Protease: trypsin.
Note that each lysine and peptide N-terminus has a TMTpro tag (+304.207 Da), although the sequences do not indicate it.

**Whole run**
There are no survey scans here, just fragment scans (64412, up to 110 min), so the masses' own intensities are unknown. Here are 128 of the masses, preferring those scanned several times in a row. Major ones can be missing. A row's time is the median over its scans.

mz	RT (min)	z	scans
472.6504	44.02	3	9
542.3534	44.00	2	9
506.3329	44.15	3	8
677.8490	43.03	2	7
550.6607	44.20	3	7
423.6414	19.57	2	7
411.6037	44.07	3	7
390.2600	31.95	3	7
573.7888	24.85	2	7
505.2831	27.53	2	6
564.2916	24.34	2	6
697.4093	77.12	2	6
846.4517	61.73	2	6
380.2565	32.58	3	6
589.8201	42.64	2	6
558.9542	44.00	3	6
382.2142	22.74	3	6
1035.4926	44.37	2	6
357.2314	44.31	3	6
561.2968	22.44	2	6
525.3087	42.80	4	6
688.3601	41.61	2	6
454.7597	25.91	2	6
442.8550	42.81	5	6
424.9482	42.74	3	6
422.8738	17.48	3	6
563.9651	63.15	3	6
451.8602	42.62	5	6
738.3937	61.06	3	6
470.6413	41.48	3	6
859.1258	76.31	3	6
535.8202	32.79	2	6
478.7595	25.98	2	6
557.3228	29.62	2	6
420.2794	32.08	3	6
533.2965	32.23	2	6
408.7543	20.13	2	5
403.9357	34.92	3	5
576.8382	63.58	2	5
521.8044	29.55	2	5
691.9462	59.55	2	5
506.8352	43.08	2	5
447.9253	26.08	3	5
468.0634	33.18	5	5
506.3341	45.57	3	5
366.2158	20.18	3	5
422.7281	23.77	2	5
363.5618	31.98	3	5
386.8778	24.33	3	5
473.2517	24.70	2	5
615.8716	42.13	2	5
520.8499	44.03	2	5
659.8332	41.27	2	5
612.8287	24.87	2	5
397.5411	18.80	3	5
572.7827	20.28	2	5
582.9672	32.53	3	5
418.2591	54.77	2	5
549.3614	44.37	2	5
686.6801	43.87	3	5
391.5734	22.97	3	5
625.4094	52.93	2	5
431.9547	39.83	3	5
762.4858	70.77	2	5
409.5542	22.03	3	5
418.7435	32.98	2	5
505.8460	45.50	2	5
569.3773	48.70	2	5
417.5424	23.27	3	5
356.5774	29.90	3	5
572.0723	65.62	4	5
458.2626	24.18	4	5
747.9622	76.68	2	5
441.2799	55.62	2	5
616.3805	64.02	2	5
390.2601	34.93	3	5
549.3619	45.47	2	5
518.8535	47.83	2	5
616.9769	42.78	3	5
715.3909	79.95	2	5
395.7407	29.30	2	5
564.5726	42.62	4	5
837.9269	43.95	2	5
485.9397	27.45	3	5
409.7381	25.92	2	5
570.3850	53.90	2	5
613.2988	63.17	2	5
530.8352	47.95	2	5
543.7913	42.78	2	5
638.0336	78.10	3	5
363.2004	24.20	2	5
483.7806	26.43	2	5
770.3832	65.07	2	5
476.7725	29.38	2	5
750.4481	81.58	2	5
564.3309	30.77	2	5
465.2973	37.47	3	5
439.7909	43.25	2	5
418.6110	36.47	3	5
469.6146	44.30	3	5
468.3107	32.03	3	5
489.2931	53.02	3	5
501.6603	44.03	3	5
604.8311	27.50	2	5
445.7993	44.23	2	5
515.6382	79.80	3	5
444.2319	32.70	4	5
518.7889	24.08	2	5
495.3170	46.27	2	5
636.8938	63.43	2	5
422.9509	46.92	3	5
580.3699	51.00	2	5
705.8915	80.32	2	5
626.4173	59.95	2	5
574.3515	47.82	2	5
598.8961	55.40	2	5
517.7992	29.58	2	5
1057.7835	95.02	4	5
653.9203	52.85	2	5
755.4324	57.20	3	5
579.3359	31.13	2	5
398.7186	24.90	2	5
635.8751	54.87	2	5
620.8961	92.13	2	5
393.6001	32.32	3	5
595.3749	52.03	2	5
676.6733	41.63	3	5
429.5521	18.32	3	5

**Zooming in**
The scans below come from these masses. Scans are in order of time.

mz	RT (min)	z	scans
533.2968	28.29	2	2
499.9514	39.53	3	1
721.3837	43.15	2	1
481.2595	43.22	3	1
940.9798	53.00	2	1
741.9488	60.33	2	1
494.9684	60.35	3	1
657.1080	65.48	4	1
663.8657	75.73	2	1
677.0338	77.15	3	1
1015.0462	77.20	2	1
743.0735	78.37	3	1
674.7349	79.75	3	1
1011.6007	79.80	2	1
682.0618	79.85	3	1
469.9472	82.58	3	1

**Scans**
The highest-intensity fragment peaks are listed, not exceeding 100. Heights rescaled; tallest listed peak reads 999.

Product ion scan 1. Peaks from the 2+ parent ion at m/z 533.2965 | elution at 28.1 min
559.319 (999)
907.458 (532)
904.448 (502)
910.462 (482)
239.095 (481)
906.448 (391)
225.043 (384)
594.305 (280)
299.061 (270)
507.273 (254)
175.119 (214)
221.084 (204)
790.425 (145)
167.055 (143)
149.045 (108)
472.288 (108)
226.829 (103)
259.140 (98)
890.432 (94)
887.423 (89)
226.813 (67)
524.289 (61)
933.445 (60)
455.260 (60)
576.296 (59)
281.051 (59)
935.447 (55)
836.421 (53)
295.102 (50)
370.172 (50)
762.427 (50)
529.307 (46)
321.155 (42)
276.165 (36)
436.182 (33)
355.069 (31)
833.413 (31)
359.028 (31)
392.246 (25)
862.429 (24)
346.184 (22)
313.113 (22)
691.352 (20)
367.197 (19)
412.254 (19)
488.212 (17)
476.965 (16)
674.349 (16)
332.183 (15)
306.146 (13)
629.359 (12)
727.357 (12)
Peak assignments: y1 +R (175.119), y2 +T (276.165), y4 +PV (472.288), y5 +S (559.319), y6 +D (674.349), b1 +S (392.246), b2 +D (507.273), b3 +S (594.305), b4 +P (691.352), b5 +V (790.425), y2-NH3 (259.140), y4-NH3 (455.260), b3-H2O (576.296), a5 (762.427), prec-H2O^2 (524.289)
Hits:
1. SDSPVTR, probability 0.99

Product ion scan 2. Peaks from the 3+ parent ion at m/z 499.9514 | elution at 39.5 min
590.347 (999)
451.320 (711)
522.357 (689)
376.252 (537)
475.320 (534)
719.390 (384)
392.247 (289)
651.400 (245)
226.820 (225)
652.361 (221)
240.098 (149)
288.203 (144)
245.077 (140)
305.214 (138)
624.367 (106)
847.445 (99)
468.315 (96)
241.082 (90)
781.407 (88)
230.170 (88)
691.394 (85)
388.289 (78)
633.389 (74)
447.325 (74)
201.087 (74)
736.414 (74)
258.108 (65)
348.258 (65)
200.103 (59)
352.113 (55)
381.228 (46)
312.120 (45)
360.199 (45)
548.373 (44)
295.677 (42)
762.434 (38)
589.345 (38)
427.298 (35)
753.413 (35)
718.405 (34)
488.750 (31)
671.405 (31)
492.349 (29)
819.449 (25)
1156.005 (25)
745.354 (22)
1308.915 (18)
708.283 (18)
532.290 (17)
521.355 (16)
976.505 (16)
Peak assignments: y1 +K (451.320), y2 +A (522.357), y3 +E (651.400), b1 +A (376.252), b2 +V (475.320), b3 +D (590.347), b4 +E (719.390), b5 +Q (847.445), y3-H2O (633.389), y4-NH3 (762.434), y4-H2O^2 (381.228), a1 (348.258), a2 (447.325), a4 (691.394), a5 (819.449), internal-EA (201.087), internal-EQ-H2O (240.098), internal-DE (245.077), internal-EQ (258.108), tag ion (305.214)
Hits:
1. AVDEQEAK, probability 0.99

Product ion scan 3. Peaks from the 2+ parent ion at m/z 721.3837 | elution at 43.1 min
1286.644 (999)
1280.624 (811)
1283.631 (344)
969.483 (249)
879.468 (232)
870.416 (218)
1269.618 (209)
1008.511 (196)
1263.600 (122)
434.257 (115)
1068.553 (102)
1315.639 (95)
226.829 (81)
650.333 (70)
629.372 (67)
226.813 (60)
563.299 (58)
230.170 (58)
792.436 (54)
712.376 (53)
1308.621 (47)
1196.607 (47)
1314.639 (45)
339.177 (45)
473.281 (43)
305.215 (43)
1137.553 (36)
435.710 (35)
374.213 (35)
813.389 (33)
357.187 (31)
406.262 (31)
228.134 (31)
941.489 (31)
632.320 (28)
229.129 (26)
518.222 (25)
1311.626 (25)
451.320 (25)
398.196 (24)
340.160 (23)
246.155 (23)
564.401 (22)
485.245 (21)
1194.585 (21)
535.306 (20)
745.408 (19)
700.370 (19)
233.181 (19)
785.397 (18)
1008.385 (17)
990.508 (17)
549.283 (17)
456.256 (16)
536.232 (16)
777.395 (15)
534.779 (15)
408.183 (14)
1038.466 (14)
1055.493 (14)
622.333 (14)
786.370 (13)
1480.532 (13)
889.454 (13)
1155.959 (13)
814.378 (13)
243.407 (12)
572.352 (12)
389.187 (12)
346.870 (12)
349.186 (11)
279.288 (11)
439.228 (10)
Peak assignments: y2 +AR (246.155), y3 +Q (374.213), y4 +V (473.281), y5 +V (572.352), y6 +G (629.372), y7 +Y (792.436), y8 +S (879.468), y9 +E (1008.511), b1 +E (434.257), b2 +E (563.299), b3 +S (650.333), b4 +Y (813.389), b5 +G (870.416), b6 +V (969.483), b7 +V (1068.553), b8 +Q (1196.607), y2-NH3 (229.129), y3-NH3 (357.187), y4-NH3 (456.256), y9-H2O (990.508), b3-H2O (632.320), a1 (406.262), a2 (535.306), a3 (622.333), a4 (785.397), a6 (941.489), prec-H2O^2 (712.376), tag ion (305.215)
Hits:
1. EESYGVVQAR, probability 0.99

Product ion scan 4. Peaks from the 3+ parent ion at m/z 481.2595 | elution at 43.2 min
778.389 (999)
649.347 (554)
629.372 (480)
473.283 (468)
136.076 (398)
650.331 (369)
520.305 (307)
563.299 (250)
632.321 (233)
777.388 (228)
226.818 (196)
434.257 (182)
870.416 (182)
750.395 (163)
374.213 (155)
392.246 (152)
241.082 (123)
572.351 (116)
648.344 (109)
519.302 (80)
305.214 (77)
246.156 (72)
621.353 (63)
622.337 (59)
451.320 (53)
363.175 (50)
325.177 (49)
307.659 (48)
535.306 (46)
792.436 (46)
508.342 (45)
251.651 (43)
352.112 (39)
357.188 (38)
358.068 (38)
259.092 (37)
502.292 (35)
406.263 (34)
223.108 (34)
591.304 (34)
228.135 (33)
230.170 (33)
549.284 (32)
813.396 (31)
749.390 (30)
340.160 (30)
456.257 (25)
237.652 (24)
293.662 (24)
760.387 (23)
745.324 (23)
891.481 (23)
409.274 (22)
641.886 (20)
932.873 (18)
Same neutral mass as scan 3, at another charge and at about the same time. Shared peaks include that scan's b4, b5, y2, y3, y4, y5, y6 and y7.
Peak assignments: y2 +AR (246.156), y3 +Q (374.213), y4 +V (473.283), y5 +V (572.351), y6 +G (629.372), y7 +Y (792.436), b1 +E (434.257), b2 +E (563.299), b3 +S (650.331), b4 +Y (813.396), b5 +G (870.416), y3-NH3 (357.188), y4-NH3 (456.257), b3-H2O (632.321), a1 (406.263), a2 (535.306), a3 (622.337), internal-VQ (228.135), immonium Y (136.076), tag ion (305.214)
Hits:
1. EESYGVVQAR, probability 0.99

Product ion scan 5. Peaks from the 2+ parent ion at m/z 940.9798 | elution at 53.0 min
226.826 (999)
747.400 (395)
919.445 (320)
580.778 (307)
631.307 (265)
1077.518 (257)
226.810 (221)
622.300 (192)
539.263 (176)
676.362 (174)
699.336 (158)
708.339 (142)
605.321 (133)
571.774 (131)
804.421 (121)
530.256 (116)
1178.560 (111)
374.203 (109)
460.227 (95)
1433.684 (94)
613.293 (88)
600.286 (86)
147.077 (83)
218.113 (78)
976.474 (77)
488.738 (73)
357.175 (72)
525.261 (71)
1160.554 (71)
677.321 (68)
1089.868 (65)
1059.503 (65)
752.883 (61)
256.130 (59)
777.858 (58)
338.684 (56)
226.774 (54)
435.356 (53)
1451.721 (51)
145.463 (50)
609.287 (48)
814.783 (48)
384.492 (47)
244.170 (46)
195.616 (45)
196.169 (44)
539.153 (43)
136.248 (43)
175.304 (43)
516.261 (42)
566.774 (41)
Peak assignments: y1 +Q (147.077), y2 +A (218.113), b3 +AND (605.321), b4 +A (676.362), b5 +A (747.400), b6 +G (804.421), b7 +D (919.445), b8 +G (976.474), b9 +T (1077.518), b10 +T (1178.560), b13 +TAT (1451.721), b9-H2O (1059.503), b10-H2O (1160.554), b13-H2O (1433.684)
Hits:
1. ANDAAGDGTTTATVLAQ, probability 0.99

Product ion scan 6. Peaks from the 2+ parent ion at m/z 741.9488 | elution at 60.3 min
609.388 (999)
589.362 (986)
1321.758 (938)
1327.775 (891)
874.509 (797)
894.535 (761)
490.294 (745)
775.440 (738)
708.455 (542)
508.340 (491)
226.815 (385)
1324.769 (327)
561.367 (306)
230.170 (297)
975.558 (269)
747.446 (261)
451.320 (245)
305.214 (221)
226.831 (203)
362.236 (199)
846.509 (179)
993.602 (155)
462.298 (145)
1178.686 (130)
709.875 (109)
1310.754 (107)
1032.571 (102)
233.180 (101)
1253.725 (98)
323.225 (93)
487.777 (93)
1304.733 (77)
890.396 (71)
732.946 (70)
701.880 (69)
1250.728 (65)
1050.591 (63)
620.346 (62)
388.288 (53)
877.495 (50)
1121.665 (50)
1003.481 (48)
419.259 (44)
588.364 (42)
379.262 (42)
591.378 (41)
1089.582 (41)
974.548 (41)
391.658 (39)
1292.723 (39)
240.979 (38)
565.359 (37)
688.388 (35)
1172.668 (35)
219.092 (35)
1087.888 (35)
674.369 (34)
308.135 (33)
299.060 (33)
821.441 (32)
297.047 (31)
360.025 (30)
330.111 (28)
Peak assignments: y1 +K (451.320), y2 +G (508.340), y3 +T (609.388), y4 +V (708.455), y5 +W (894.535), y6 +V (993.602), y7 +Q (1121.665), b1 +G (362.236), b2 +Q (490.294), b3 +V (589.362), b4 +W (775.440), b5 +V (874.509), b6 +T (975.558), b7 +G (1032.571), y3-H2O (591.378), a2 (462.298), a3 (561.367), a4 (747.446), a5 (846.509), prec-H2O^2 (732.946), tag ion (305.214)
Hits:
1. GQVWVTGK, probability 0.99

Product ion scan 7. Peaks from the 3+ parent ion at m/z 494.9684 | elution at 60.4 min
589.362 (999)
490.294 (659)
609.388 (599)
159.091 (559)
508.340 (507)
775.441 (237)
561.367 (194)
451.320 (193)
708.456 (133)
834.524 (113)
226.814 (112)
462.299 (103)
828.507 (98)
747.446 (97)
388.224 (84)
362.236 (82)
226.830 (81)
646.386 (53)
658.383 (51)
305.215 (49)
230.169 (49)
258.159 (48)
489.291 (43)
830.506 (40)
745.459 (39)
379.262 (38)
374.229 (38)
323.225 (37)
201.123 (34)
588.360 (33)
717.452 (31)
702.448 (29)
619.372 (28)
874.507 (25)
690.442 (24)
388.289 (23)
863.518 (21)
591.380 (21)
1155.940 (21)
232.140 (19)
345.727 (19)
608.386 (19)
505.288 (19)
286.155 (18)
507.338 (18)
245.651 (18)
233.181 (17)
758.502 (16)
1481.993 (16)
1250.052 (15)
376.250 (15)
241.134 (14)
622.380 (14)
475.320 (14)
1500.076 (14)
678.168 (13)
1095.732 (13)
The same neutral mass as scan 6, at another charge and at about the same time. Recurring here: that scan's b2, b3, b4, b5, y1, y2, y3 and y4.
Peak assignments: y1 +K (451.320), y2 +G (508.340), y3 +T (609.388), y4 +V (708.456), b1 +G (362.236), b2 +Q (490.294), b3 +V (589.362), b4 +W (775.441), b5 +V (874.507), y3-H2O (591.380), y4-H2O (690.442), y4-H2O^2 (345.727), a2 (462.299), a3 (561.367), a4 (747.446), prec-NH3^3 (489.291), internal-VT (201.123), internal-VW-CO (258.159), internal-VW (286.155), immonium W (159.091), tag ion (305.215)
Hits:
1. GQVWVTGK, probability 0.99

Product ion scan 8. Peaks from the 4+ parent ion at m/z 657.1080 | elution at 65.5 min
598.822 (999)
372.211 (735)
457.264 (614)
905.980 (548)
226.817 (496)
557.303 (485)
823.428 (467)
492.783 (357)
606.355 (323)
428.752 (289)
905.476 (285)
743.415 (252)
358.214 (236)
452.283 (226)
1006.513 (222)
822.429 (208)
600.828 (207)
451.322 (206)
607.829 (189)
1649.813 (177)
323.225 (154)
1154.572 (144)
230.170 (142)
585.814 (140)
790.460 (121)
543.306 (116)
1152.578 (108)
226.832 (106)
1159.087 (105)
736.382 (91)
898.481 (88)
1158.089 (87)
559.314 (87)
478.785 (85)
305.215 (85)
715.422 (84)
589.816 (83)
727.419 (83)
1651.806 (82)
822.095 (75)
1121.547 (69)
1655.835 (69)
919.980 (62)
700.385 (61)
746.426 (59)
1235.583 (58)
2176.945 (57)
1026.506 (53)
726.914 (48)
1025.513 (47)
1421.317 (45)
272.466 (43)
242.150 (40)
Peak assignments: -
Hits: not identified

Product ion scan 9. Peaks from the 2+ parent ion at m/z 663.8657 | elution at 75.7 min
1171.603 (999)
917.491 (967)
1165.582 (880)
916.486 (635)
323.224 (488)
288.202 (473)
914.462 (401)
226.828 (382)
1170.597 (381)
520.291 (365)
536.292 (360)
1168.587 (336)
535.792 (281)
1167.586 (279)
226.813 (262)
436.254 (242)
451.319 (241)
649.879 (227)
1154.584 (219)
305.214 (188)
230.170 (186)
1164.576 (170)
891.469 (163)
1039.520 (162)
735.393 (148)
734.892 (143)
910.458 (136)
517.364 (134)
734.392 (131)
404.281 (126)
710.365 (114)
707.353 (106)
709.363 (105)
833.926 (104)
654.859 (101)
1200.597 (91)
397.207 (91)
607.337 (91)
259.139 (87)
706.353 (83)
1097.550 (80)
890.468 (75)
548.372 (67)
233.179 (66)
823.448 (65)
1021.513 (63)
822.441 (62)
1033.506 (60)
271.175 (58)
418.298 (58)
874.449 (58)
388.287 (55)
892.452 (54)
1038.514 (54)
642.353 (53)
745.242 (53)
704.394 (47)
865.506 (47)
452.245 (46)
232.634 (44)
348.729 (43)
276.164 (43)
Peak assignments: y2 +IR (288.202), y6 (704.394), y7 +W (890.468), b1 +M (436.254), b3 +WS (709.363), b4 +I (822.441), b6 +SE (1038.514), y2-NH3 (271.175), b5-H2O (891.469), prec-NH3^2 (654.859), tag ion (305.214), b3 M+1 (710.365), b4 M+1 (823.448), b6 M+1 (1039.520)
Hits:
1. MWSISEIR selected as M+1, probability 0.75
2. none of these, probability 0.25

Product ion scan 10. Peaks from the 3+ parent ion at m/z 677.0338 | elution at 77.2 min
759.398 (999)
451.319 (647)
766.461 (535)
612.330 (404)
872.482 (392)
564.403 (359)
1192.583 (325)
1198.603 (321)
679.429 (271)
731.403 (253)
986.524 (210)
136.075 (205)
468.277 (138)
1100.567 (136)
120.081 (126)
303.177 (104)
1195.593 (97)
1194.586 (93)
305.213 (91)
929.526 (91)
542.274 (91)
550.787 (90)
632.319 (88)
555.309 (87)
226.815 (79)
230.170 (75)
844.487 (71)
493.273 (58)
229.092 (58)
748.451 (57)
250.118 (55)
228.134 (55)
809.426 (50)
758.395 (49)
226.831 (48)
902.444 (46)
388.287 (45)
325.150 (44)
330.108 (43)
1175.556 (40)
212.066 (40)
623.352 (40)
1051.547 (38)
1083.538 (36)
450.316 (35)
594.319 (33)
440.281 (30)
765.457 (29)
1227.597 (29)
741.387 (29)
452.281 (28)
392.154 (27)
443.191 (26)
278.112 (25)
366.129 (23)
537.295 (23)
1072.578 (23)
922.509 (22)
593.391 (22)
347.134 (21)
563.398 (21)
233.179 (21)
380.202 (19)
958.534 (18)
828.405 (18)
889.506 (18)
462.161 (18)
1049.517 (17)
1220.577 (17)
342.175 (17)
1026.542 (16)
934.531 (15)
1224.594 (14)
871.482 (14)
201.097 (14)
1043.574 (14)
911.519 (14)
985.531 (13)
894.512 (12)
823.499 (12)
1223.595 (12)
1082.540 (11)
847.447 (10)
Peak assignments: y1 +K (451.319), y2 +L (564.403), y3 +D (679.429), y4 +S (766.461), y5 +Y (929.526), y6 +N (1043.574), b1 +Y (468.277), b2 +S (555.309), b3 +G (612.330), b4 +F (759.398), b5 +L (872.482), b6 +N (986.524), b7 +N (1100.567), y4-H2O (748.451), y5-H2O (911.519), y6-NH3 (1026.542), b2-H2O (537.295), b3-H2O (594.319), b4-H2O (741.387), b7-NH3 (1083.538), a1 (440.281), a4 (731.403), a5 (844.487), a6 (958.534), a7 (1072.578), internal-NN-CO (201.097), internal-LN (228.134), internal-NN (229.092), internal-NY-CO (250.118), internal-NY (278.112), internal-LNN (342.175), internal-YSD (366.129), internal-NNY (392.154), immonium F (120.081), immonium Y (136.075), tag ion (305.213)
Hits:
1. YSGFLNNYSDLK, probability 0.99
Likely interfering peptide: FGNWLEGAR [z=2] - y3 (303.177), b4 (809.426), y8 (902.444), b5 (922.509), b6 (1051.547)

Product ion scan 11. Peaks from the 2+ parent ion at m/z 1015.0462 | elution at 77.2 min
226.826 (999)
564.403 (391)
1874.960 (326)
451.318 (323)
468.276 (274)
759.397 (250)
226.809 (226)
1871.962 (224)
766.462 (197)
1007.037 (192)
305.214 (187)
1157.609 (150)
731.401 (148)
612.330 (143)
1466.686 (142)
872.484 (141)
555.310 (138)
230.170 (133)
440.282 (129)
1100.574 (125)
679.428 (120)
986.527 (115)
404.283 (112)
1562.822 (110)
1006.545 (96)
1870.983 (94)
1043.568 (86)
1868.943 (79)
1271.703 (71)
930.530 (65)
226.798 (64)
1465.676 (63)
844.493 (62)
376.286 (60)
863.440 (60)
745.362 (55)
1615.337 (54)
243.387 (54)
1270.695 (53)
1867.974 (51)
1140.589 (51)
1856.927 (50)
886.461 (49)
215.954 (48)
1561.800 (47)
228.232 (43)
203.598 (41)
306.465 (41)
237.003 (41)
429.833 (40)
Same neutral mass as scan 10, in a different charge state and at about the same time. Shared peaks include scan 10's b5, b6, b7, y1, y2, y3, y4 and y6.
Peak assignments: y1 +K (451.318), y2 +L (564.403), y3 +D (679.428), y4 +S (766.462), y6 +NY (1043.568), y7 +N (1157.609), y8 +L (1270.695), y11 +SGF (1561.800), b1 +Y (468.276), b2 +S (555.310), b3 +G (612.330), b4 +F (759.397), b5 +L (872.484), b6 +N (986.527), b7 +N (1100.574), b10 +YSD (1465.676), y7-NH3 (1140.589), a1 (440.282), a4 (731.401), tag ion (305.214), y8 M+1 (1271.703)
Hits:
1. YSGFLNNYSDLK, probability 0.99

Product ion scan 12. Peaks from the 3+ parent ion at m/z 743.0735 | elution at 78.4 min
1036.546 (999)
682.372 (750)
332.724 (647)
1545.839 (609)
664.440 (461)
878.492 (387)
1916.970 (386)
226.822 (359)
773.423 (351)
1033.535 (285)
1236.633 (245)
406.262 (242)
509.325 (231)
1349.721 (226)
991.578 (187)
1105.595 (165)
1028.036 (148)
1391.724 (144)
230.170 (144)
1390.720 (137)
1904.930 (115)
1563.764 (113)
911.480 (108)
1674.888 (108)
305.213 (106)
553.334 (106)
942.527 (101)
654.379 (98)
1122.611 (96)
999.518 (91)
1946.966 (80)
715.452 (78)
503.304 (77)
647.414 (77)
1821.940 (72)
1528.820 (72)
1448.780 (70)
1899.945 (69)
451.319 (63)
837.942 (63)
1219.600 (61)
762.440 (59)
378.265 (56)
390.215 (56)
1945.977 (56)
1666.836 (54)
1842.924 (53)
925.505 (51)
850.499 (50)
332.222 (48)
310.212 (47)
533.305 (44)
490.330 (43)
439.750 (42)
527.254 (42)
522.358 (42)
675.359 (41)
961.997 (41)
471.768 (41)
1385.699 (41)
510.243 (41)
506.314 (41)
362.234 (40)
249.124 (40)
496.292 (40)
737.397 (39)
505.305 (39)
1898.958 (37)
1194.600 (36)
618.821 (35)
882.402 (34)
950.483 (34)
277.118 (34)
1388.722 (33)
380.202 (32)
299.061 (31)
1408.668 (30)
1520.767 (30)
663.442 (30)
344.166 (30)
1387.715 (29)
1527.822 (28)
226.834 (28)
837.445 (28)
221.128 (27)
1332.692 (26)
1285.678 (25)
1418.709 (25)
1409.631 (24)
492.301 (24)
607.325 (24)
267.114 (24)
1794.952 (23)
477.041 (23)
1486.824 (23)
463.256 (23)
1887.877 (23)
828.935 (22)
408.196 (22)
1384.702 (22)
Peak assignments: y3 +GKR (664.440), y3^2 (332.724), y5 +YD (942.527), y5^2 (471.768), y6 +Y (1105.595), y7 +M (1236.633), y7^2 (618.821), y8 +I (1349.721), y8^2 (675.359), y9 +V (1448.780), y10 +P (1545.839), y10^2 (773.423), y11 +E (1674.888), y11^2 (837.942), y12 +F (1821.940), y12^2 (911.480), b1 +T (406.262), b2 +F (553.334), b3 +E (682.372), b5 +PV (878.492), b6 +I (991.578), b7 +M (1122.611), b8 +Y (1285.678), b10 +YD (1563.764), y3-NH3 (647.414), y4-NH3 (762.440), y5-NH3 (925.505), y5-NH3^2 (463.256), y7-NH3 (1219.600), y8-NH3 (1332.692), y10-H2O (1527.822), y10-NH3 (1528.820), y11-H2O^2 (828.935), a1 (378.265), a3 (654.379), a5 (850.499), prec-NH3^3 (737.397), internal-FE-CO (249.124), internal-FE (277.118), internal-PVI (310.212), internal-IMY (408.196), internal-GK (490.330), tag ion (305.213)
Hits:
1. TFEPVIMYYDGKR, probability 0.99

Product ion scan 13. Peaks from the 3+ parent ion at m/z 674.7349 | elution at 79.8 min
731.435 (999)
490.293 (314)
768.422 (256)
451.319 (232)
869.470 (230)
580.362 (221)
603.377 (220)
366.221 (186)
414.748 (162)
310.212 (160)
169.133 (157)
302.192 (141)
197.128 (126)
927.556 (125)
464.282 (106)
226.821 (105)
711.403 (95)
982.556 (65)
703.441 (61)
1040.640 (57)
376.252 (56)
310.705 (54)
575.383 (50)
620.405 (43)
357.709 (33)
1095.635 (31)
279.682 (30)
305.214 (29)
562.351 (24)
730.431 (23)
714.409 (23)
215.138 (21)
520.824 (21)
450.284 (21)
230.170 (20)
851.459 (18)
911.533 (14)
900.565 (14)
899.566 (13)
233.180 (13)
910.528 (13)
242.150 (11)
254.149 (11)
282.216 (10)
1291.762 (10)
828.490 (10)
Peak assignments: y1 +K (451.319), y2 +E (580.362), y3 +M (711.403), y4 +G (768.422), y5 +T (869.470), y6 +I (982.556), y7 +L (1095.635), y9 +PV (1291.762), b1 +A (376.252), b2 +N (490.293), b3 +L (603.377), b4 +Q (731.435), b5 +P (828.490), b6 +V (927.556), b7 +L (1040.640), y2-H2O (562.351), y5-H2O (851.459), b4-NH3 (714.409), b6-NH3 (910.528), a3 (575.383), a4 (703.441), a6 (899.566), internal-PV-CO (169.133), internal-PV (197.128), internal-IT (215.138), internal-LQ (242.150), internal-PVL (310.212), tag ion (305.214), a6 M+1 (900.565), b6-NH3 M+1 (911.533)
Hits:
1. ANLQPVLITGMEK, probability 0.99

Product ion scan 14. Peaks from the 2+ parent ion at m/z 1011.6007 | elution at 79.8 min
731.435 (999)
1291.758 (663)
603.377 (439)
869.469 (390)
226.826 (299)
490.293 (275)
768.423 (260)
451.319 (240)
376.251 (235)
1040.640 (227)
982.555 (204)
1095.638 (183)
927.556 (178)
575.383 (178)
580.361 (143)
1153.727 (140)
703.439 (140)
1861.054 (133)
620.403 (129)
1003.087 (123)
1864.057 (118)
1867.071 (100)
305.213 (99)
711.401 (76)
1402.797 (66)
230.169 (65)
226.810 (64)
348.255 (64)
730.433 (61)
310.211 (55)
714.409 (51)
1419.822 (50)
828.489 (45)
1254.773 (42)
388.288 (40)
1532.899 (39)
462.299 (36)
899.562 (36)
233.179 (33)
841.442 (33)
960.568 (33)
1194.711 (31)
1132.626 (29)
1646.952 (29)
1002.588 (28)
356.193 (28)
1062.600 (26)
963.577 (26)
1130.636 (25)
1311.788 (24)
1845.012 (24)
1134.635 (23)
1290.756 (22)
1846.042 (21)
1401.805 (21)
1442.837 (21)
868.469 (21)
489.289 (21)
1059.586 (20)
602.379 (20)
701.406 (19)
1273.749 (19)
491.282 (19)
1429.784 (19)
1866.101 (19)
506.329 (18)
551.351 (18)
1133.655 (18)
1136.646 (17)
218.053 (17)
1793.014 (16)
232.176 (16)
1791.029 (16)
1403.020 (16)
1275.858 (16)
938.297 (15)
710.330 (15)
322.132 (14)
Same neutral mass as scan 13, in a different charge state and at about the same time. The peaks in common include scan 13's y1, y2, y3, y4, y5, y6, y7 and y9.
Peak assignments: y1 +K (451.319), y2 +E (580.361), y3 +M (711.401), y4 +G (768.423), y5 +T (869.469), y6 +I (982.555), y7 +L (1095.638), y8 +V (1194.711), y9 +P (1291.758), y10 +Q (1419.822), y11 +L (1532.899), y12 +N (1646.952), b1 +A (376.251), b2 +N (490.293), b3 +L (603.377), b4 +Q (731.435), b5 +P (828.489), b6 +V (927.556), b7 +L (1040.640), b8 +I (1153.727), b9 +T (1254.773), b10 +G (1311.788), b11 +M (1442.837), y9-H2O (1273.749), y10-H2O (1401.805), y10-NH3 (1402.797), y10-H2O^2 (701.406), b4-NH3 (714.409), a1 (348.255), a2 (462.299), a3 (575.383), a4 (703.439), a6 (899.562), prec-H2O^2 (1002.588), prec-NH3^2 (1003.087), internal-PVL (310.211), internal-NLQ (356.193), tag ion (305.213)
Hits:
1. ANLQPVLITGMEK, probability 0.99

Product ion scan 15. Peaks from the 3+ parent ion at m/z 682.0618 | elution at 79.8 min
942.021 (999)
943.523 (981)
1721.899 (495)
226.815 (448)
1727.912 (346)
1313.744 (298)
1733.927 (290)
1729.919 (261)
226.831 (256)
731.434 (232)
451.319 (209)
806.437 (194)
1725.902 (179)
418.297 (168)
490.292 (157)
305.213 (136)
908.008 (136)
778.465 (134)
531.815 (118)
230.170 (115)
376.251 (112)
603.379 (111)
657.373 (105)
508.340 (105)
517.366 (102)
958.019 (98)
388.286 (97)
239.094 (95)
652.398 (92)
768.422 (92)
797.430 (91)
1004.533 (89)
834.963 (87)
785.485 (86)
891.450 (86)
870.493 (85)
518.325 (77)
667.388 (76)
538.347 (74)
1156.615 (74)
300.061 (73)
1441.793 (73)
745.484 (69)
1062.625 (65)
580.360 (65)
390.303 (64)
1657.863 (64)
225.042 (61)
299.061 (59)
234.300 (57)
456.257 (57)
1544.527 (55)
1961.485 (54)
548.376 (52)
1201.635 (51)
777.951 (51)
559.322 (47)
Peak assignments: -
Hits: unidentified

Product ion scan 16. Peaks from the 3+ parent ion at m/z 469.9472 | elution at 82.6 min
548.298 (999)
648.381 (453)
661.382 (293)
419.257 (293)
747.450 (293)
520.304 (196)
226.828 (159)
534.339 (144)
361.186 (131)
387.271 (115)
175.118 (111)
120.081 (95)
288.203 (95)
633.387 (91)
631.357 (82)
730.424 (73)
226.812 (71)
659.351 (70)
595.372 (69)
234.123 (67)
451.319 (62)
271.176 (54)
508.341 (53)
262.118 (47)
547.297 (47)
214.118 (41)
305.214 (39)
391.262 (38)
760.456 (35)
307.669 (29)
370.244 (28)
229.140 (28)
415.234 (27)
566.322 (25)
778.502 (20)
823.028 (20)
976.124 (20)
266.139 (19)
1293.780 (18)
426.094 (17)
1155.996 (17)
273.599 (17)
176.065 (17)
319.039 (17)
Peak assignments: y1 +R (175.118), y2 +L (288.203), y3 +V (387.271), y4 +F (534.339), y5 +N (648.381), y6 +V (747.450), b1 +N (419.257), b2 +E (548.298), b3 +I (661.382), b4 +V (760.456), y2-NH3 (271.176), y3-NH3 (370.244), y5-NH3 (631.357), y6-NH3 (730.424), a1 (391.262), a2 (520.304), a3 (633.387), internal-VN (214.118), internal-NF-CO (234.123), internal-NF (262.118), internal-VNF (361.186), immonium F (120.081), tag ion (305.214)
Hits:
1. NEIVNFVLR, probability 0.99

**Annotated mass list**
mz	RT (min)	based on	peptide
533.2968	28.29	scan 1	SDSPVTR
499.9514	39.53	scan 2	AVDEQEAK
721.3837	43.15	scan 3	EESYGVVQAR
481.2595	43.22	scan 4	EESYGVVQAR
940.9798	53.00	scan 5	ANDAAGDGTTTATVLAQ
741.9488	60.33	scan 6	GQVWVTGK
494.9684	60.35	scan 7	GQVWVTGK
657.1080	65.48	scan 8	unknown
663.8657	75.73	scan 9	MWSISEIR selected as M+1 (uncertain)
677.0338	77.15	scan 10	YSGFLNNYSDLK
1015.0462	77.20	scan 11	YSGFLNNYSDLK
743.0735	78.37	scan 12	TFEPVIMYYDGKR
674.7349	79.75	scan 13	ANLQPVLITGMEK
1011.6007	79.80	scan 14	ANLQPVLITGMEK
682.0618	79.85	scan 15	unknown
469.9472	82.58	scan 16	NEIVNFVLR